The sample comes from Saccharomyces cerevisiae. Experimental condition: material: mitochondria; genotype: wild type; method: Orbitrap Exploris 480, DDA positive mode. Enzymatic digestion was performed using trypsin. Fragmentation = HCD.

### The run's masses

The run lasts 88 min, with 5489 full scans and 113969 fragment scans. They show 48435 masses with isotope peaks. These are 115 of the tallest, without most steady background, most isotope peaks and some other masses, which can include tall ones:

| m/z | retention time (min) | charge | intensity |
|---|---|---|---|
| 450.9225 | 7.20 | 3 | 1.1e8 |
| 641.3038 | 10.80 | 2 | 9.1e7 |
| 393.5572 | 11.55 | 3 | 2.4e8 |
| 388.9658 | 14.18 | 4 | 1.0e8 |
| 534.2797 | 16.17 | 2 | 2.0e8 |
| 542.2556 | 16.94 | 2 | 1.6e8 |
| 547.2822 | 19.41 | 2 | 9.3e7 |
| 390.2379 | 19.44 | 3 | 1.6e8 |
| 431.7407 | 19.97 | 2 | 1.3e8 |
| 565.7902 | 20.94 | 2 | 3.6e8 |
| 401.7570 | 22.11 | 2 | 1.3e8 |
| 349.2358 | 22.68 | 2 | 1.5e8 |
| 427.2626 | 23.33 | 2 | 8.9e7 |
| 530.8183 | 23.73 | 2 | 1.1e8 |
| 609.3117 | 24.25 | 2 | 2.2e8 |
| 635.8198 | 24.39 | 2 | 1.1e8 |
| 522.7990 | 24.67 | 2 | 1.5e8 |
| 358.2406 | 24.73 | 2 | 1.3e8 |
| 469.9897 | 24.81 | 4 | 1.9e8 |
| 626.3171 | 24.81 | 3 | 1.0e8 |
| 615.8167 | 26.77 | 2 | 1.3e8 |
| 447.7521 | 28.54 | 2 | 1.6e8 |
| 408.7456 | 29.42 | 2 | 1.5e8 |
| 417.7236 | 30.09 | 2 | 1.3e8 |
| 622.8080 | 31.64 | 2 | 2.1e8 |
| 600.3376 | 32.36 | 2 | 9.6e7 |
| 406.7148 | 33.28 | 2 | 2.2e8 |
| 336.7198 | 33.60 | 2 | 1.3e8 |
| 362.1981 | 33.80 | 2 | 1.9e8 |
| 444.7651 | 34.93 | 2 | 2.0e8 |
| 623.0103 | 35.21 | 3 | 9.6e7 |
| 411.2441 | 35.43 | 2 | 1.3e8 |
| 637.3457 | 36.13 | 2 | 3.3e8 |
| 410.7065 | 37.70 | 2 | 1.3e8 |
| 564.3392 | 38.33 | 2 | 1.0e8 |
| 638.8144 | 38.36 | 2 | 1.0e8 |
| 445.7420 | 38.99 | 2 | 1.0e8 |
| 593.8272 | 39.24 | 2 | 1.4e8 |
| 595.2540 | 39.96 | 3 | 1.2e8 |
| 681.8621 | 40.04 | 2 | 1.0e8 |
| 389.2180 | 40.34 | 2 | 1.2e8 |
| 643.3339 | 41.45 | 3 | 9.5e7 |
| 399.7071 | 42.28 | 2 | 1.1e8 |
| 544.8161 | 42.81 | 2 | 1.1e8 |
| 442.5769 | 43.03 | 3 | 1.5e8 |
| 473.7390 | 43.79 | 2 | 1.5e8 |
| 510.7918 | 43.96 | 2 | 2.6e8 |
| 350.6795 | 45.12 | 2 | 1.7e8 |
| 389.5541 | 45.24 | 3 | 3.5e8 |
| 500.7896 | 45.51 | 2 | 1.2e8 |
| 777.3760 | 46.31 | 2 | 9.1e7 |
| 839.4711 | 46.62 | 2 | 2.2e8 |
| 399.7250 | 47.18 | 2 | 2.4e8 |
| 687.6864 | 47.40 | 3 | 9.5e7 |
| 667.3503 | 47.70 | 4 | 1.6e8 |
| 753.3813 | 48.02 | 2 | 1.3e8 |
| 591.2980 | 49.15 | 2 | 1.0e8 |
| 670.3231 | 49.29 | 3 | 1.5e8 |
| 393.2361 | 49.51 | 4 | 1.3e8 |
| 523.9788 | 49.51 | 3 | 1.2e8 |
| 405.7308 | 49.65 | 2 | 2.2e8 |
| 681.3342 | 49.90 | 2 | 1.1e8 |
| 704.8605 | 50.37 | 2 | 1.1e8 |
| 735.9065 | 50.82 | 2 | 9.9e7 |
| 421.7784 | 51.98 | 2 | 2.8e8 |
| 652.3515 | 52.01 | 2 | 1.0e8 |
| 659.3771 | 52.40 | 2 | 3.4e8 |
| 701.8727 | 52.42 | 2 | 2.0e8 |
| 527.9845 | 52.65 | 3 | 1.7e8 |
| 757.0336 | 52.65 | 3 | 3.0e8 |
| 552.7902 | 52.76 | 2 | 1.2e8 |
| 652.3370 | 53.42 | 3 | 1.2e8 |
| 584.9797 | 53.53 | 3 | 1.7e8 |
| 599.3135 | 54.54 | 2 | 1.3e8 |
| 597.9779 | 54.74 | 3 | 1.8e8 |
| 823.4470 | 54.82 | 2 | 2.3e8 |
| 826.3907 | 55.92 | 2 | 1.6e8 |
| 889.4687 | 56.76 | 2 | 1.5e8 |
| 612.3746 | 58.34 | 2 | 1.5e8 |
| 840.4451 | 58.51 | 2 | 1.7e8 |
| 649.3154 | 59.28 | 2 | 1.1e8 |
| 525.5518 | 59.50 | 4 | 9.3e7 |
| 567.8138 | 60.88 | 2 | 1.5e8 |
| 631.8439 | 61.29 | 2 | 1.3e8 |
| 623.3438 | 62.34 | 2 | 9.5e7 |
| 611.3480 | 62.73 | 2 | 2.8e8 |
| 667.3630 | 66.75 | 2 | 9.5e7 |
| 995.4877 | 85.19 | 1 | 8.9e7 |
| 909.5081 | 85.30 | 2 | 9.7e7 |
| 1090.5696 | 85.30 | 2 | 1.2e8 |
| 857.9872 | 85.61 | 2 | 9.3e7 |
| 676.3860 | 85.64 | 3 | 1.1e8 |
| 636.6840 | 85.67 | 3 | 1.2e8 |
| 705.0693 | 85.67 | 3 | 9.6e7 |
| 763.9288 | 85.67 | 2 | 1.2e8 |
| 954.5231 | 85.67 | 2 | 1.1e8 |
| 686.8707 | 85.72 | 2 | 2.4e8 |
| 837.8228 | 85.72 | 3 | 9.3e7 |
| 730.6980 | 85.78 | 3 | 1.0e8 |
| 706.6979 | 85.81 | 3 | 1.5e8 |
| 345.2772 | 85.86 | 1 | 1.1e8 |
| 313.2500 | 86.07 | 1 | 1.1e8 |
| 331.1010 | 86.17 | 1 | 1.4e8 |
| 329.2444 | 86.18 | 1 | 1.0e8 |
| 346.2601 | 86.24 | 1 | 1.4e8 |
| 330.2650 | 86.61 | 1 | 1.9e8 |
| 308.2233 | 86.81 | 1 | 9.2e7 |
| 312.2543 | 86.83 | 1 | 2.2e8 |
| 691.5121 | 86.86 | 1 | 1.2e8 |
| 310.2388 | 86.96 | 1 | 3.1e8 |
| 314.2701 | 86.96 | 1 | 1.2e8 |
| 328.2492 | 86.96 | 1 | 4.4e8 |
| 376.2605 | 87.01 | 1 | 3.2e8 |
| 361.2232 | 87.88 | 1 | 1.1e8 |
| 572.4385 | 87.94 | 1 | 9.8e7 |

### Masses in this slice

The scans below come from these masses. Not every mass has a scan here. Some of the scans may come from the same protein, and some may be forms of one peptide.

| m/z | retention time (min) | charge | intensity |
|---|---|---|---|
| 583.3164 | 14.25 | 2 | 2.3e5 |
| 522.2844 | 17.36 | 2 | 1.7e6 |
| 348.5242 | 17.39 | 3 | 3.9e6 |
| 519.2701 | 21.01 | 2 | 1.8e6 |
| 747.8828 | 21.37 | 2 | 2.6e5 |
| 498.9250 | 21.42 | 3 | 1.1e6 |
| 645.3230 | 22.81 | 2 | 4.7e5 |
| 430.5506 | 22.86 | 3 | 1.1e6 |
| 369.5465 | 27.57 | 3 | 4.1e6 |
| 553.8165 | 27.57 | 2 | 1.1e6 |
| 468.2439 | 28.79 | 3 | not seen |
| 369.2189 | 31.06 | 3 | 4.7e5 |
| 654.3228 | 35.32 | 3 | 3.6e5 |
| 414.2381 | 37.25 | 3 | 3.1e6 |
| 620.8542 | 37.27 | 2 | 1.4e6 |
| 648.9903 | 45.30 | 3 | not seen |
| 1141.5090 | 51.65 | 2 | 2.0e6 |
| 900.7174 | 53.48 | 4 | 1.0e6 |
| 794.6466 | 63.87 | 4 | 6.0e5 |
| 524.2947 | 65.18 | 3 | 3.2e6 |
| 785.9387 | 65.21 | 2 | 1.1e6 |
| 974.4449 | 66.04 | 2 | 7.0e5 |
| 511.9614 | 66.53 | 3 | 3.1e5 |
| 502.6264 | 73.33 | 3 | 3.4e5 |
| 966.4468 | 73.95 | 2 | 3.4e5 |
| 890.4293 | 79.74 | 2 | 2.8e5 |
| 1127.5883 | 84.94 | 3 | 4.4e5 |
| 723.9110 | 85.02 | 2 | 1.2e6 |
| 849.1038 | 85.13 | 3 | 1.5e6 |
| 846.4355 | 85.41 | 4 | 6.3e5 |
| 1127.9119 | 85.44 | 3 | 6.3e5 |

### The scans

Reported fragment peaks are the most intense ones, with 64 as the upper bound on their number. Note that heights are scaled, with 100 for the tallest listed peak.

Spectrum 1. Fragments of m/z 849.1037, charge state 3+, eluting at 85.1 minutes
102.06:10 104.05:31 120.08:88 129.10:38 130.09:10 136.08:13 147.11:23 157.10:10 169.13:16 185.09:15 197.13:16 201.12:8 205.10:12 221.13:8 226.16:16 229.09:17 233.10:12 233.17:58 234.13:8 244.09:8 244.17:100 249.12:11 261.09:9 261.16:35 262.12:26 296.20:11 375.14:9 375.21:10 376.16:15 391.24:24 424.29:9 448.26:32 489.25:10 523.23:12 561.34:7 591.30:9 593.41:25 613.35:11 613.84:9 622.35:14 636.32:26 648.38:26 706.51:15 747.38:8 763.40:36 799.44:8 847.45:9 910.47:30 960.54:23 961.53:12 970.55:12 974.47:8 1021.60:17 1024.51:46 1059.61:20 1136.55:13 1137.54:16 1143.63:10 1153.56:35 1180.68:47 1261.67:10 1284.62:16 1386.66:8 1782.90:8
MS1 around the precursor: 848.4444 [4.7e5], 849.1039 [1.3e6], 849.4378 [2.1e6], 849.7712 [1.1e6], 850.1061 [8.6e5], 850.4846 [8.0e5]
Annotation: y1 +K 147.11, y2 +P 244.17, y3 +F 391.24, y4 +G 448.26, y5 +L 561.34, y6 +S 648.38, y7 +D 763.40, y8 +F 910.47, y9 +N 1024.51, y10 +E 1153.56, b2 +IF 261.16, b3 +N 375.21, b4 +N 489.25, b5 +F 636.32, b8 +KPV 960.54, b9 +V 1059.61, b15 1782.90, y1-H2O 129.10, y1-NH3 130.09, y2-H2O 226.16, b6-NH3 747.38, b10-NH3 1143.63, b11-H2O²⁺ 622.35, a2 233.17, internal-PV-CO 169.13, internal-PV 197.13, internal-VT 201.12, internal-TM-CO 205.10, internal-NN 229.09, internal-TM 233.10, internal-FN-CO 234.13, internal-EN 244.09, internal-ME 261.09, internal-FN 262.12, internal-PVV 296.20, internal-MEN 375.14, internal-FNN 376.16, internal-KPVV 424.29, internal-FNNF 523.23, E immonium 102.06, M immonium 104.05, F immonium 120.08
Best candidate: IFNNFKPVVTTMENFDSLGFPK
Confidence: firm

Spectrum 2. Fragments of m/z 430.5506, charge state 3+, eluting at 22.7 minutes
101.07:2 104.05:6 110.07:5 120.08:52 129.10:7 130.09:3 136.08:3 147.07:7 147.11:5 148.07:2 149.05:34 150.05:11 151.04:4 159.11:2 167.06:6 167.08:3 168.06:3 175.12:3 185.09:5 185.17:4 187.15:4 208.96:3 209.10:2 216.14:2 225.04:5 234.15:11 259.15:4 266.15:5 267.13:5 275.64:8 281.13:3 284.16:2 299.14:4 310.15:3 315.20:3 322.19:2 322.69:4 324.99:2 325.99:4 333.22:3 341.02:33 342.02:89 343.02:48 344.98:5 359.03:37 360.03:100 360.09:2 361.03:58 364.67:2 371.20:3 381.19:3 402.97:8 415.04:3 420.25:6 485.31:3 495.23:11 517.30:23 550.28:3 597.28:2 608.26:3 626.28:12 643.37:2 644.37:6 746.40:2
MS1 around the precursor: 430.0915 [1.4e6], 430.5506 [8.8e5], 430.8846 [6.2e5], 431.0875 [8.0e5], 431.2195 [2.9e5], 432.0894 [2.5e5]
Annotation: y1 +K 147.11, y2 +S 234.15, y3 +V 333.22, y4 +S 420.25, y5 +P 517.30, y5²⁺ 259.15, b3 +ATH 310.15, b4 +A 381.19, b5 +N 495.23, b6 +M 626.28, y1-H2O 129.10, y1-NH3 130.09, y2-H2O 216.14, y3-H2O 315.20, y10-H2O²⁺ 550.28, b6-H2O 608.26, internal-PSV-H2O 266.15, internal-PSV 284.16, internal-PSVS 371.20, M immonium 104.05, H immonium 110.07, F immonium 120.08
Best candidate: ATHANMFPSVSK
Confidence: firm

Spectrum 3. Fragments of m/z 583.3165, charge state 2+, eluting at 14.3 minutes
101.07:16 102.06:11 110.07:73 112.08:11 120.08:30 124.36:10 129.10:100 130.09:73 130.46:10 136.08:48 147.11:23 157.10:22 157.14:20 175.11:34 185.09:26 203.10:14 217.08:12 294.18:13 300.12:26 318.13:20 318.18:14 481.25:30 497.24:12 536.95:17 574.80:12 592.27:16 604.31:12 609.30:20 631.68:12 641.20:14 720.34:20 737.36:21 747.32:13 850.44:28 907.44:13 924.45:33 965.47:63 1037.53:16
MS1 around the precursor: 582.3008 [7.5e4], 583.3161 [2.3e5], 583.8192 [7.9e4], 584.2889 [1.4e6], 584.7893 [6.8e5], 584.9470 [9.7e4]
Annotation: y1 +K 147.11, y2 +F 294.18, y8 924.45, y9 +L 1037.53, y1-H2O 129.10, y1-NH3 130.09, prec-NH3²⁺ 574.80, F immonium 120.08
Best candidate: KLNSVDNTFK
Confidence: good
Likely interfering peptide: TTDLQQYGNK, charge 2, m/z 584.29; its peaks: b2 203.10, b3 318.13, y3 318.18, y5 609.30, y6 737.36, y7 850.44, y8 965.47

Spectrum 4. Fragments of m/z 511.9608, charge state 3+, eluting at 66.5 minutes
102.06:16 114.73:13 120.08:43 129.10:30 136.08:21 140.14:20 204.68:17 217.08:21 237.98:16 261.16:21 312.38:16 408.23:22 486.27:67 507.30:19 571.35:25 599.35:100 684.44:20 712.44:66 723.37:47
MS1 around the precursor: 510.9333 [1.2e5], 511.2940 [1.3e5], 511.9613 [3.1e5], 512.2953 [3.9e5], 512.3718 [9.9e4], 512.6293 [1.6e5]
Annotation: y2 +NK 261.16, y3 +F 408.23, y4 +V 507.30, y6 +SE 723.37, b4 486.27, b5 +L 599.35, b6 +I 712.44, y1-H2O 129.10, a6 684.44, internal-SE 217.08, E immonium 102.06, F immonium 120.08
Best candidate: RSIELIVSEVFNK
Confidence: firm

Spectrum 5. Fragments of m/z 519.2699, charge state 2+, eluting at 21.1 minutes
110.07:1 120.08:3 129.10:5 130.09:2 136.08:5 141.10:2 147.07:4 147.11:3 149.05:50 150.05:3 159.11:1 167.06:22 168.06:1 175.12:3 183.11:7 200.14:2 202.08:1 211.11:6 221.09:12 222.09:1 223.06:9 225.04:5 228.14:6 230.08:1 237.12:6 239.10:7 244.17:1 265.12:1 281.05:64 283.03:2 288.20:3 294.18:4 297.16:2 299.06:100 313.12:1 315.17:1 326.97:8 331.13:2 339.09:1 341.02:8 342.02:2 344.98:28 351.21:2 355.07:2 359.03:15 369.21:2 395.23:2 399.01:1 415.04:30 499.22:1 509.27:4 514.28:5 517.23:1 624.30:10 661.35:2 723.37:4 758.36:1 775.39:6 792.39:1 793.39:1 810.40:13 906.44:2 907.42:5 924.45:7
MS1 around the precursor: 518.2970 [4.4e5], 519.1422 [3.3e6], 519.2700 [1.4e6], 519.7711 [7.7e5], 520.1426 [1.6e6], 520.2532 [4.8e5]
Against scan 3, this peptide measures about 128.09 Da lighter. Shared peaks include scan 3's y1, y2 and y8.
Annotation: y1 +K 147.11, y2 +F 294.18, y3 +T 395.23, y4 +N 509.27, y5 +D 624.30, y6 +V 723.37, y7 +S 810.40, y8 +N 924.45, b2 +LN 228.14, b3 +S 315.17, y1-H2O 129.10, y1-NH3 130.09, y7-H2O 792.39, y8-H2O 906.44, y8-NH3 907.42, b2-NH3 211.11, b3-H2O 297.16, a2 200.14, F immonium 120.08
Best candidate: LNSVDNTFK
Confidence: firm

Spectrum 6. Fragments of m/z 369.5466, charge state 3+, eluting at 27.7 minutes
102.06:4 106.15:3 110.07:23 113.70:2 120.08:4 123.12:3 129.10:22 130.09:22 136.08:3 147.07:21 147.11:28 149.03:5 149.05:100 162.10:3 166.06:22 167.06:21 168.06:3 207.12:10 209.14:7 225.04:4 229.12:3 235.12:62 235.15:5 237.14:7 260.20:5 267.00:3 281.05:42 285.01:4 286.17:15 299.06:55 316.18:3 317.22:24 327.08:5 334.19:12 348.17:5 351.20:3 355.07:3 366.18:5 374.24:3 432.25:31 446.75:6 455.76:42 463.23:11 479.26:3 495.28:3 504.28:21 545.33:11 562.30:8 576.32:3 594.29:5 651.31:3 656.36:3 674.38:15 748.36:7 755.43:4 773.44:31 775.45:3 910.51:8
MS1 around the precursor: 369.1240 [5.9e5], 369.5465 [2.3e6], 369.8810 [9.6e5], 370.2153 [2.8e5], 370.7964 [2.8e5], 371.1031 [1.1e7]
Annotation: y1 +K 147.11, y2 +I 260.20, y3 +G 317.22, y4 +N[Deamidated] 432.25, y5 +I 545.33, y6 +E 674.38, y7 +V 773.44, y8 +H 910.51, y8²⁺ 455.76, y9²⁺ +P 504.28, b3 +VPH 334.19, b5 +VE 562.30, y1-H2O 129.10, y1-NH3 130.09, y6-H2O 656.36, y7-H2O 755.43, y8-H2O²⁺ 446.75, y9-H2O²⁺ 495.28, b3-H2O 316.18, internal-HVE-H2O 348.17, internal-HVE 366.18, internal-PHVE 463.23, internal-HVEI 479.26, internal-PHVEI 576.32, E immonium 102.06, H immonium 110.07
Best candidate: VPHVEIN[Deamidated]GIK
Confidence: firm

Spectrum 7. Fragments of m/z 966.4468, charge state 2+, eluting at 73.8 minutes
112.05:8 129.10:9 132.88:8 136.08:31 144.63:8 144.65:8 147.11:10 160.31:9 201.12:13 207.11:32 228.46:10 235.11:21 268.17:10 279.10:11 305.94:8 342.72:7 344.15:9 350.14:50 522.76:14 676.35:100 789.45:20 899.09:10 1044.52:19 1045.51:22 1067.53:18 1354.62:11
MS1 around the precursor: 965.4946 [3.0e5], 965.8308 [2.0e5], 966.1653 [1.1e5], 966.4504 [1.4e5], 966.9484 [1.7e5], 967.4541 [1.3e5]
Annotation: y1 +K 147.11, y6 676.35, y7 +I 789.45, y9 +YD 1067.53, y12 +GTE 1354.62, b2 +AY 235.11, b3 +D 350.14, y1-H2O 129.10, a2 207.11, internal-IPG 268.17, internal-YD 279.10, internal-DLD 344.15, Y immonium 136.08
Best candidate: AYDLDGTEYDIPGLMMK
Confidence: good

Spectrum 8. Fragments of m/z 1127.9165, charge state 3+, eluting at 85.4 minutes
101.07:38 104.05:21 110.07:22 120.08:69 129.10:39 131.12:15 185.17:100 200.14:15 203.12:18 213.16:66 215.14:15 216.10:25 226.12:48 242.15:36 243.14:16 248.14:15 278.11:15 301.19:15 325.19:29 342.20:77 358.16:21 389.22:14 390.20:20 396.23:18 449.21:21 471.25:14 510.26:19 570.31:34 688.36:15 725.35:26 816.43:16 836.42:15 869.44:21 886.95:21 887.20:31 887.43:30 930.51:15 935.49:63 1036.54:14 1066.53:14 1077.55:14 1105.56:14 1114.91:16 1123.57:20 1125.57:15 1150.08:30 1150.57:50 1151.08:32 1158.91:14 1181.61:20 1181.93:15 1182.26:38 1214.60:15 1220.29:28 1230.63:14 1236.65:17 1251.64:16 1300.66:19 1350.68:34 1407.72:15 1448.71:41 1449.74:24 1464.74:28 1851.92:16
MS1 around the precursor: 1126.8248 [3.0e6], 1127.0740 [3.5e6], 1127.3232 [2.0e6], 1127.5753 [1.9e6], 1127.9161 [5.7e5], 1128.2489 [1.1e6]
Annotation: y4 510.26, y6 +SQ 725.35, y8 +PI 935.49, y9 +T 1036.54, y10 +S 1123.57, y11 +L 1236.65, y13 +PD 1448.71, y21²⁺ 1150.08, y22²⁺ +E 1214.60, b2 +VI 213.16, b3 +E 342.20, b5 +ID 570.31, y1-H2O 129.10, y10-H2O 1105.56, a2 185.17, internal-EID 358.16, internal-IEID 471.25, Q immonium 101.07, H immonium 110.07, F immonium 120.08
Best candidate: VIEIDLSAIEPHVN[Deamidated]GPFTPDLSTPISQYAEK
Confidence: fair

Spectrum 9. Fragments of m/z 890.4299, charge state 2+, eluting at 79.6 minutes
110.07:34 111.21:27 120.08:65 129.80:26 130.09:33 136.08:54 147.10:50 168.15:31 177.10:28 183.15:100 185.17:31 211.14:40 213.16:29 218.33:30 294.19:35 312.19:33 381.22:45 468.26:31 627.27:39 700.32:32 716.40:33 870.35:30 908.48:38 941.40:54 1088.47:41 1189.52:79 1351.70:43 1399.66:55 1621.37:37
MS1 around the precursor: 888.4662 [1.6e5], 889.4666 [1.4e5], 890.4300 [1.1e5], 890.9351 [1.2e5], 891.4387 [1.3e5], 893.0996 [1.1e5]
Annotation: y5 627.27, y7 +NE 870.35, y8 +A 941.40, y9 +F 1088.47, y10 +T 1189.52, y12 +PL 1399.66, y12²⁺ 700.32, b4 381.22, y1-NH3 130.09, internal-VL-CO 185.17, internal-VL 213.16, internal-PLT-H2O 294.19, internal-PLT 312.19, F immonium 120.08, Y immonium 136.08
Best candidate: [Gln->pyro-Glu]-QGVLPLTFANESDYDK
Confidence: good

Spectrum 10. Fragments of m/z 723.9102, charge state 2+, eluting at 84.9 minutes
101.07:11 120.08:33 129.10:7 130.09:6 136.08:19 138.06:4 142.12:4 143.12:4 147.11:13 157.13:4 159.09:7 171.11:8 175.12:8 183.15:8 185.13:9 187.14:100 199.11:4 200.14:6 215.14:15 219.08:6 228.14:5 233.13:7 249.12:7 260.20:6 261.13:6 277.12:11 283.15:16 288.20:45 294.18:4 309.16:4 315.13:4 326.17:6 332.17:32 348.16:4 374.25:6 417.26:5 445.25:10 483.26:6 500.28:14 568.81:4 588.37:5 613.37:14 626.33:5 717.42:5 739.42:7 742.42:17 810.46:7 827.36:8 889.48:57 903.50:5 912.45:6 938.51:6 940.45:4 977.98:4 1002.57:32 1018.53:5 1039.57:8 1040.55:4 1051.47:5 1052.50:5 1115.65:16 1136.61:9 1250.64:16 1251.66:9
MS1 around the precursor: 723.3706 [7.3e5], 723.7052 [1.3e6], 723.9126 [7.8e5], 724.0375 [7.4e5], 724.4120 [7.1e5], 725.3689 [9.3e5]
Annotation: y1 +R 175.12, y2 +I 288.20, y4 +PD 500.28, y5 +I 613.37, y6 +E 742.42, y7 +F 889.48, y8 +L 1002.57, y9 +L 1115.65, b2 +IA 185.13, b3 +M[Oxidation] 332.17, b4 +L 445.25, y4-NH3 483.26, a2 157.13, a4 417.26, internal-AM[Oxidation] 219.08, internal-M[Oxidation]L-CO 233.13, internal-FE-CO 249.12, internal-M[Oxidation]L 261.13, internal-FE 277.12, internal-IPD 326.17, internal-LLF 374.25, F immonium 120.08
Best candidate: IAM[Oxidation]LLFEIPDIR
Confidence: firm

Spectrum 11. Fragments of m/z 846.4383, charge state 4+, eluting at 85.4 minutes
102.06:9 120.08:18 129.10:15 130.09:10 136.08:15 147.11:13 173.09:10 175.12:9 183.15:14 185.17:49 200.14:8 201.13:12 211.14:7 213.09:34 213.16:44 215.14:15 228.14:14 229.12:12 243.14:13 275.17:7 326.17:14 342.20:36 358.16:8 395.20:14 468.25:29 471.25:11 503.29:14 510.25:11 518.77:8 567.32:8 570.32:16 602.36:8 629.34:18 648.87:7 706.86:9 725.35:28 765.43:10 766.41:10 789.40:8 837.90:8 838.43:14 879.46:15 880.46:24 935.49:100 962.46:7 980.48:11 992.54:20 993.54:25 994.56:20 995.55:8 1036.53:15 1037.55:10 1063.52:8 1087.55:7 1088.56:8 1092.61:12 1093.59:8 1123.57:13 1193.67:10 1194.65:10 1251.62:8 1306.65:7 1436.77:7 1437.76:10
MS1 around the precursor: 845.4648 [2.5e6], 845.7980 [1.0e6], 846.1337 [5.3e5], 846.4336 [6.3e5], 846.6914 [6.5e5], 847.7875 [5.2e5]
Annotation: y1 +K 147.11, y4 +YAE 510.25, y6 +SQ 725.35, y7 +I 838.43, y8 +P 935.49, y8²⁺ 468.25, y9 +T 1036.53, y9²⁺ 518.77, y10 +S 1123.57, y24²⁺ 1306.65, b2 +VI 213.16, b3 +E 342.20, b5 +ID 570.32, b14²⁺ 766.41, y1-H2O 129.10, y1-NH3 130.09, a2 185.17, internal-PI-CO 183.15, internal-LS 201.13, internal-PI 211.14, internal-PD 213.09, internal-IE-CO 215.14, internal-ID 229.12, internal-IE 243.14, internal-PDL 326.17, internal-EID 358.16, E immonium 102.06, F immonium 120.08, Y immonium 136.08
Best candidate: VIEIDLSAIEPHVN[Deamidated]GPFTPDLSTPISQYAEK as its M+1 isotope
Confidence: good

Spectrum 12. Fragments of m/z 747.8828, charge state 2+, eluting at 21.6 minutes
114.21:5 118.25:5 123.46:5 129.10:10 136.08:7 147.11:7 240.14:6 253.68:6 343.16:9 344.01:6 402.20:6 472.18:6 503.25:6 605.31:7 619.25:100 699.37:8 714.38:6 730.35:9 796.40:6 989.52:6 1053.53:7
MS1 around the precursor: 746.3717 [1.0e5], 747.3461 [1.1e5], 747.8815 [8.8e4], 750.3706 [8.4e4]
Annotation: y1 +K 147.11, y6 796.40, y8 +KE 1053.53, y10²⁺ +GV 605.31, b4 343.16, b7 +VKE 699.37, y1-H2O 129.10, Y immonium 136.08
Best candidate: ADVGVKEPM[Oxidation]YIEK
Confidence: good

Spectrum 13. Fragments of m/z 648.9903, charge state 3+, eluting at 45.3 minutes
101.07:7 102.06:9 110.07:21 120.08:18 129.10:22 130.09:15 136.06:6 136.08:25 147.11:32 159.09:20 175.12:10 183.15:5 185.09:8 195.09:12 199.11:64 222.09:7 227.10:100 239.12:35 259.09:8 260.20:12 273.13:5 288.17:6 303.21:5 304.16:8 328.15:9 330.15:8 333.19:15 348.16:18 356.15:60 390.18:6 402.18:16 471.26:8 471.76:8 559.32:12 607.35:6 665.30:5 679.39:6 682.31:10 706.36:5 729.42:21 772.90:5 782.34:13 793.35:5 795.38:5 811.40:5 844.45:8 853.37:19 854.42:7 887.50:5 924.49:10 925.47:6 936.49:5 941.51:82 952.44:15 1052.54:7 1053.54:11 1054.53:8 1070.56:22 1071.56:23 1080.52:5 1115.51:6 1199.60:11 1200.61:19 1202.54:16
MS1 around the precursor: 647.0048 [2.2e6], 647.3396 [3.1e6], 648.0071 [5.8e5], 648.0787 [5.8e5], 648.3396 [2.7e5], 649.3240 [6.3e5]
Annotation: y1 +K 147.11, y2 +W 333.19, b2 +TH 239.12, b3 +Y 402.18, y1-H2O 129.10, y1-NH3 130.09, Q immonium 101.07, E immonium 102.06, H immonium 110.07, F immonium 120.08, Y immonium 136.08, W immonium 159.09
Best candidate: THYPVFHQMEGATIWK
Confidence: good

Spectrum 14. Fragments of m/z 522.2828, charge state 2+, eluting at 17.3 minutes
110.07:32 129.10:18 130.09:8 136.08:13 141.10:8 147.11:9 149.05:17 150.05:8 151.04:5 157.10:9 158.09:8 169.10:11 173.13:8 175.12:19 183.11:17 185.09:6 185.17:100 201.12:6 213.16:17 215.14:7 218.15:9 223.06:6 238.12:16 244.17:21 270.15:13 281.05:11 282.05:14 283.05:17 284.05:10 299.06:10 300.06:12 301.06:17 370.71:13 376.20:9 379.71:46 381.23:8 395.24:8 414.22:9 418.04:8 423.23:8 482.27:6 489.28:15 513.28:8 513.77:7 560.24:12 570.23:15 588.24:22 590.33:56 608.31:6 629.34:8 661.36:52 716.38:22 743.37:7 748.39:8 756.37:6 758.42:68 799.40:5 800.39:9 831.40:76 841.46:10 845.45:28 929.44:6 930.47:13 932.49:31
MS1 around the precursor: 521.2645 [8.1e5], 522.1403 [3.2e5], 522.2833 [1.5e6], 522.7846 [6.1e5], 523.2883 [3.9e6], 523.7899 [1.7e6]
Annotation: y1 +K 147.11, y2 +P 244.17, y3 +H 381.23, y4 +T 482.27, y5 +F 629.34, y6 +S 716.38, y7 +D 831.40, y8 +V 930.47, b2 +LV 213.16, b7 800.39, y1-H2O 129.10, y1-NH3 130.09, a2 185.17, prec-H2O²⁺ 513.28, prec-NH3²⁺ 513.77, H immonium 110.07
Best candidate: LVDSFTHPK
Confidence: firm

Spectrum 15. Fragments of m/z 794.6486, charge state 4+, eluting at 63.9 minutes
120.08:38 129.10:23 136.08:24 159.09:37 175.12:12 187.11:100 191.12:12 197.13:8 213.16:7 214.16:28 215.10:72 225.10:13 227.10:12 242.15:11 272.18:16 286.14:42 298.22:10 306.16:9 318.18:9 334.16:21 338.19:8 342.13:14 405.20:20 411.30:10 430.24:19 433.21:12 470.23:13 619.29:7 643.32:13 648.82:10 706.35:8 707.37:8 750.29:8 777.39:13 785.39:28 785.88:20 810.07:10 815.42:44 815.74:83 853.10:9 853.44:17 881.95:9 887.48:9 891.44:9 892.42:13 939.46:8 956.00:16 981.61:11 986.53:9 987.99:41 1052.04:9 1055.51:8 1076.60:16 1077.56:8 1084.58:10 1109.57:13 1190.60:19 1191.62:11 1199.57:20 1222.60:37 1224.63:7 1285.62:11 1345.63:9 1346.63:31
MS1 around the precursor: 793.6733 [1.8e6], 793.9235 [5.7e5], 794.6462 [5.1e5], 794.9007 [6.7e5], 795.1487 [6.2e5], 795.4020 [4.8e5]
Annotation: y1 +R 175.12, y10 1285.62, y10²⁺ 643.32, y14²⁺ 881.95, y15²⁺ +D 939.46, y16²⁺ +P 987.99, y17²⁺ +K 1052.04, y20²⁺ +PED 1222.60, y21³⁺ +L 853.10, b2 +DV 215.10, b3 +A 286.14, b4 +F 433.21, b5 +W 619.29, y16-CH4SO²⁺ 956.00, y20-CH4SO²⁺ 1190.60, a2 187.11, internal-PE 227.10, internal-FW-CO 306.16, internal-VAF 318.18, internal-FW 334.16, internal-PED 342.13, internal-AFW 405.20, internal-PEDK 470.23, F immonium 120.08, W immonium 159.09, y21³⁺ iso1 853.44
Best candidate: DVAFWLPEDKPDIHQVHENDLM[Oxidation]EIIR
Confidence: good

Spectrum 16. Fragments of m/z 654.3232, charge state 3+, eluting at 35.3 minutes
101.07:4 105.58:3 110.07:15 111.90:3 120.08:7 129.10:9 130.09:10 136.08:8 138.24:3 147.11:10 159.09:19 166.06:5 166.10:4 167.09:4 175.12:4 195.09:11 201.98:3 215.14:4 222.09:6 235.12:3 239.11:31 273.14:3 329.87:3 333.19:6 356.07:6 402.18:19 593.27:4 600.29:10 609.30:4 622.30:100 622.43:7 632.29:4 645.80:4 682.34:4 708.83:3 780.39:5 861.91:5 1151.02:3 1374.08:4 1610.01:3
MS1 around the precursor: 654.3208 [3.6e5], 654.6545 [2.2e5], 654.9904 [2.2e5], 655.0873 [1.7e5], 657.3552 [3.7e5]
Against scan 13, this peptide measures about 16.00 Da heavier. The peaks in common include that scan's b2, b3, y1 and y2.
Annotation: y1 +K 147.11, y2 +W 333.19, y11²⁺ 682.34, y13²⁺ +PV 780.39, y14²⁺ +Y 861.91, b2 +TH 239.11, b3 +Y 402.18, y1-H2O 129.10, y1-NH3 130.09, y10-NH3²⁺ 600.29, internal-TI 215.14, Q immonium 101.07, H immonium 110.07, F immonium 120.08, Y immonium 136.08, W immonium 159.09
Best candidate: THYPVFHQM[Oxidation]EGATIWK
Confidence: good

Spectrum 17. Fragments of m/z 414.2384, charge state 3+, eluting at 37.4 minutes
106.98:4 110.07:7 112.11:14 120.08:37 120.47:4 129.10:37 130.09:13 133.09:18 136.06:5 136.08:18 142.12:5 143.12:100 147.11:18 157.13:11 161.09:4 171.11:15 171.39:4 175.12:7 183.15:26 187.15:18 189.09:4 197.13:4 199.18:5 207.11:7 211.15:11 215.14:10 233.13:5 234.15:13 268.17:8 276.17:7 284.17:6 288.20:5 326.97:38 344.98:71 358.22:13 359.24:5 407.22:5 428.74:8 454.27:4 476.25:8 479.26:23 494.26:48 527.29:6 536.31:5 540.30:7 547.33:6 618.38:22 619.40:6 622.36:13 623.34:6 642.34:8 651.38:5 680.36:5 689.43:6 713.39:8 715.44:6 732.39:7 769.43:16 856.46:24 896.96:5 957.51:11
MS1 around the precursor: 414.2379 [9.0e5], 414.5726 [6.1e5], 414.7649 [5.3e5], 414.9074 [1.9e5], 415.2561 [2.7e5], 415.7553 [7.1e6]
Annotation: y1 +K 147.11, y2 +S 234.15, y4 +PY 494.26, y5 +K 622.36, y6 +F 769.43, y7 +S 856.46, y7²⁺ 428.74, y8 +T 957.51, y8²⁺ 479.26, b2 +GL 171.11, y1-H2O 129.10, y1-NH3 130.09, y4-H2O 476.25, y9-NH3²⁺ 527.29, b5-H2O 454.27, a2 143.12, internal-TS-CO 161.09, internal-IT-CO 187.15, internal-TS 189.09, internal-IT-H2O 197.13, internal-IT 215.14, internal-FK 276.17, F immonium 120.08, Y immonium 136.08
Best candidate: GLITSFKPYSK
Confidence: firm

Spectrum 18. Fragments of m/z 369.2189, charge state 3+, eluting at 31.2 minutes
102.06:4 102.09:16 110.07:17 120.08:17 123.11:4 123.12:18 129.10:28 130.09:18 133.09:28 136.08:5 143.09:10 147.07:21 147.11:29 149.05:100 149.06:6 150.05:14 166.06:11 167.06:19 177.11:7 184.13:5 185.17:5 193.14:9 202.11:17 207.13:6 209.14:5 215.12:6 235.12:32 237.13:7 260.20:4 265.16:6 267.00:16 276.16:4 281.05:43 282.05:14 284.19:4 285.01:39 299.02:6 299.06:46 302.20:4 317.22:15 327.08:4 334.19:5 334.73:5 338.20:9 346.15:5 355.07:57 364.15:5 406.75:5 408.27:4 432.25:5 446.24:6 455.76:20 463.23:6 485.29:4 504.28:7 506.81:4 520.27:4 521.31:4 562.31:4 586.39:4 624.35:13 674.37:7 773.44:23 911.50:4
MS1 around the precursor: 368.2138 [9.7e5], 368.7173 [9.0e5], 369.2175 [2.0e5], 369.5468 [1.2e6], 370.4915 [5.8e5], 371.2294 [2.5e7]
Compared with scan 6, the neutral mass is about 0.98 Da lighter. The peaks in common include that scan's b3, b5, y1, y2 and y3.
Annotation: y1 +K 147.11, y2 +I 260.20, y3 +G 317.22, b3 +VPH 334.19, b5 +VE 562.31, b6²⁺ +I 338.20, y1-H2O 129.10, y1-NH3 130.09, E immonium 102.06, H immonium 110.07
Best candidate: VPHVEINGIK
Confidence: good

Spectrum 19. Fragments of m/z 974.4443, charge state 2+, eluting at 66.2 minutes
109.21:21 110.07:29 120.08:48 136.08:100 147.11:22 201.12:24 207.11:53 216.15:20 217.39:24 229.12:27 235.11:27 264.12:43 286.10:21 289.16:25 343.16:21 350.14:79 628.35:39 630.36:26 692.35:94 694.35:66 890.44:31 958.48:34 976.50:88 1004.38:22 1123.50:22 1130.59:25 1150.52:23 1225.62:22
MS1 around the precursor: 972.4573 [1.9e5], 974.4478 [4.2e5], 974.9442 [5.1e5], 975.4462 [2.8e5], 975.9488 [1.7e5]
Against scan 7, the neutral mass is about 15.99 Da heavier. Recurring here: that scan's b2, b3 and y1. Moved by the same mass: that scan's y6 to 692.35.
Annotation: y1 +K 147.11, y6 692.35, b2 +AY 235.11, b3 +D 350.14, y6-CH4SO 628.35, a2 207.11, Y immonium 136.08
Best candidate: AYDLDGTEYDIPGLM[Oxidation]MK
Confidence: tentative
Alternatives: AYDLDGTEYDIPGLMM[Oxidation]K - tentative
Same sequence; the site is what is uncertain.

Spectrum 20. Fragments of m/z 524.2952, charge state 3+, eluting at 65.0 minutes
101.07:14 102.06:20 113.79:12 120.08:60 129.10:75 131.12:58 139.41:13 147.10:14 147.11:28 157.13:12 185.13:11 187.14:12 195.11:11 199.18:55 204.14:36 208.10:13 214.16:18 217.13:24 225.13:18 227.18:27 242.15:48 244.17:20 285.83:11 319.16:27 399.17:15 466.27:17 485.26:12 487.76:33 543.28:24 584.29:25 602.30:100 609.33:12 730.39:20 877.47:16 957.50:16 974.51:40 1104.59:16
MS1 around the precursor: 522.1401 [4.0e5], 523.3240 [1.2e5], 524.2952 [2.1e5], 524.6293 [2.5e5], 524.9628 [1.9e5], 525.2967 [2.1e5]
Annotation: y1 +K 147.11, y2 +G 204.14, y3 +N[Deamidated] 319.16, y5 +PW 602.30, y6 +K 730.39, y7 +F 877.47, y8 +P 974.51, y8²⁺ 487.76, b2 +LQ 242.15, y1-H2O 129.10, y9-H2O²⁺ 543.28, b2-NH3 225.13, a2 214.16, internal-LL-CO 199.18, internal-LL 227.18, internal-PWN[Deamidated] 399.17, Q immonium 101.07, E immonium 102.06, F immonium 120.08
Best candidate: LQLLEPFKPWN[Deamidated]GK
Confidence: firm

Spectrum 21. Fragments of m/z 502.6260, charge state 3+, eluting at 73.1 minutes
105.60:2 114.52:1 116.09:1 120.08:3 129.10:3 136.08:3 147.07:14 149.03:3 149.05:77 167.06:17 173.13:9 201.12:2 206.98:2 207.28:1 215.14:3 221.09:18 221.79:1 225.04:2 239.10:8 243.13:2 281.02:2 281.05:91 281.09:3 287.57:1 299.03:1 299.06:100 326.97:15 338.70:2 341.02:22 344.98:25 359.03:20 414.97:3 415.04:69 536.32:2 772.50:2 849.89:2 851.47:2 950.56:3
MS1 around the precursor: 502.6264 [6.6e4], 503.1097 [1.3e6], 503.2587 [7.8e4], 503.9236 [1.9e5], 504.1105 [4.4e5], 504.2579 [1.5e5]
Annotation: y4 536.32, y7 +SEV 851.47, b2 +SI 201.12, y1-H2O 129.10, a2 173.13, F immonium 120.08
Best candidate: SIELIVSEVFNKK
Confidence: good

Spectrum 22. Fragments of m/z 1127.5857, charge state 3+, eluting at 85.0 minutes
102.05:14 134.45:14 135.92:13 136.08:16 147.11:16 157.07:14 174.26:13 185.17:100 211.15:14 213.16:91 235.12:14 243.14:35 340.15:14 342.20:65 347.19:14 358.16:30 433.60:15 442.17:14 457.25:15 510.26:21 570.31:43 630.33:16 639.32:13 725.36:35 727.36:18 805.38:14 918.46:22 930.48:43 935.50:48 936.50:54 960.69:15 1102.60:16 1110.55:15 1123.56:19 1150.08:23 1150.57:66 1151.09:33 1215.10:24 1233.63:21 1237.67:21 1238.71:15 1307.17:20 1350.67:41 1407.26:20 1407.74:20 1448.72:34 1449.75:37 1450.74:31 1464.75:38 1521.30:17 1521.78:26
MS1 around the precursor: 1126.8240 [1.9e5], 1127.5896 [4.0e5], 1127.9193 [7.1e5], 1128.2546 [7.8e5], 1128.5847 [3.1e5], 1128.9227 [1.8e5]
Annotation: y1 +K 147.11, y3 +AE 347.19, y4 +Y 510.26, y6 +SQ 725.36, y8 +PI 935.50, y10 +ST 1123.56, y13 +PDL 1448.72, b2 +VI 213.16, b3 +E 342.20, b5 +ID 570.31, y8-NH3 918.46, b23-NH3²⁺ 1215.10, a2 185.17, internal-EID 358.16, E immonium 102.05, Y immonium 136.08, y8 iso1 936.50
Best candidate: VIEIDLSAIEPHVNGPFTPDLSTPISQYAEK
Confidence: good

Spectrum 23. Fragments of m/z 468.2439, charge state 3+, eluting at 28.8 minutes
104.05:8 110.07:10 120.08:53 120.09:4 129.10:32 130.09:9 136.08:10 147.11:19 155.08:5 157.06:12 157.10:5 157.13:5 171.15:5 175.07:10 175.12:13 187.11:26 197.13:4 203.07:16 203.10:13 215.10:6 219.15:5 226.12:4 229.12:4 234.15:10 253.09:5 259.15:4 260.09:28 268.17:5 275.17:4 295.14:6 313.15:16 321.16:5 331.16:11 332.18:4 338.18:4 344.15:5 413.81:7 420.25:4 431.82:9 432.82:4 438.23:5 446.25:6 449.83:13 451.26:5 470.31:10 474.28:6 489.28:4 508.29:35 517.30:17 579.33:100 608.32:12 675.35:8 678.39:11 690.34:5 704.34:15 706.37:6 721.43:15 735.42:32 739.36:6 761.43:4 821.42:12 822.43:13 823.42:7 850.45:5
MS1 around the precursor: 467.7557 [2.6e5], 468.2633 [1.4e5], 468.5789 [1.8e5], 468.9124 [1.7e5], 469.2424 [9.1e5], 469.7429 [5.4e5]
Compared with scan 2, the neutral mass is about 113.08 Da heavier. The peaks in common include that scan's y1, y2, y4, y5 and y5²⁺. Moved by the same mass: scan 2's b5 to 608.32 (b6 here), b6 to 739.36 (b7 here).
Annotation: y1 +K 147.11, y2 +S 234.15, y4 +SV 420.25, y5 +P 517.30, y5²⁺ 259.15, b6 608.32, b7 +M 739.36, y1-H2O 129.10, y1-NH3 130.09, b3-H2O 268.17, a2 157.13, M immonium 104.05, H immonium 110.07, F immonium 120.08
Best candidate: LATHANMFPSVSK
Confidence: good

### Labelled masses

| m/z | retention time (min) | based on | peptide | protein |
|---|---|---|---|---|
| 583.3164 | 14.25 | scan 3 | KLNSVDNTFK | MSF1 |
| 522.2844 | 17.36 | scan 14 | LVDSFTHPK | MSF1 |
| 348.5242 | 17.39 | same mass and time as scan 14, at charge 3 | LVDSFTHPK | MSF1 |
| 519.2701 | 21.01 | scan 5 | LNSVDNTFK | MSF1 |
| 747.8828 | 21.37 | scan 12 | ADVGVKEPM[Oxidation]YIEK | MSF1 |
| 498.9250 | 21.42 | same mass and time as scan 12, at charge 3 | ADVGVKEPM[Oxidation]YIEK | MSF1 |
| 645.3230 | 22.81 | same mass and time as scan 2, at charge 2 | ATHANMFPSVSK | ACO2 |
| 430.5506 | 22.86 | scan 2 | ATHANMFPSVSK | ACO2 |
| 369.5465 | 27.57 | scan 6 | VPHVEIN[Deamidated]GIK | MSF1 |
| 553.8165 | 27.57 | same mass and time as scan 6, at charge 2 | VPHVEIN[Deamidated]GIK | MSF1 |
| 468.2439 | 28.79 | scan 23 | LATHANMFPSVSK | ACO2 |
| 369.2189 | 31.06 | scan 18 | VPHVEINGIK | MSF1 |
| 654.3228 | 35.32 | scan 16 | THYPVFHQM[Oxidation]EGATIWK | MSF1 |
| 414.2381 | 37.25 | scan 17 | GLITSFKPYSK | MSF1 |
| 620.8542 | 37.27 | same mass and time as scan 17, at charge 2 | GLITSFKPYSK | MSF1 |
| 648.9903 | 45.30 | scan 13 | THYPVFHQMEGATIWK | MSF1 |
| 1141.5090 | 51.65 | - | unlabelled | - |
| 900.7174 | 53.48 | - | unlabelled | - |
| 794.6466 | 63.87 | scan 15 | DVAFWLPEDKPDIHQVHENDLM[Oxidation]EIIR | MSF1 |
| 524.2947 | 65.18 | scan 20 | LQLLEPFKPWN[Deamidated]GK | ACO2 |
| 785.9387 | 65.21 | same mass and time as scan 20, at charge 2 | LQLLEPFKPWN[Deamidated]GK | ACO2 |
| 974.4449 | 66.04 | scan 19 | AYDLDGTEYDIPGLM[Oxidation]MK (site uncertain) | ACO2 |
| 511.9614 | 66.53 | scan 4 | RSIELIVSEVFNK | MSF1 |
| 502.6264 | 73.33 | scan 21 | SIELIVSEVFNKK | MSF1 |
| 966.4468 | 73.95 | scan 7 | AYDLDGTEYDIPGLMMK | ACO2 |
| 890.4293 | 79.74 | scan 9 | [Gln->pyro-Glu]-QGVLPLTFANESDYDK | ACO2 |
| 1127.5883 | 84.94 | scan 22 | VIEIDLSAIEPHVNGPFTPDLSTPISQYAEK | ACO2 |
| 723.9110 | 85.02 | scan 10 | IAM[Oxidation]LLFEIPDIR | MSF1 |
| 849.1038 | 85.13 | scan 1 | IFNNFKPVVTTMENFDSLGFPK | MSF1 |
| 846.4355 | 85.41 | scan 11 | VIEIDLSAIEPHVN[Deamidated]GPFTPDLSTPISQYAEK as its M+1 isotope | ACO2 |
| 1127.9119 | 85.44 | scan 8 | VIEIDLSAIEPHVN[Deamidated]GPFTPDLSTPISQYAEK (uncertain) | ACO2, if the peptide is right |

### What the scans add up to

- Scans 1, 3, 4, 5, 6, 10, 12, 13, 14, 15, 16, 17, 18 and 21: 12 peptides of Phenylalanine--tRNA ligase, mitochondrial (MSF1, P08425). These scans cover residues 22-31, 71-102, 162-177, 181-193, 245-258, 336-347, 363-373, 380-405 and 417-425 of its 469 residues.
- Scans 2, 7, 9, 11, 19, 20, 22 and 23: 6 peptides of Homocitrate dehydratase, mitochondrial (ACO2, P39533). These scans cover residues 14-26, 337-367, 569-581, 635-651 and 704-719 of its 789 residues. Scan 8 may belong here too.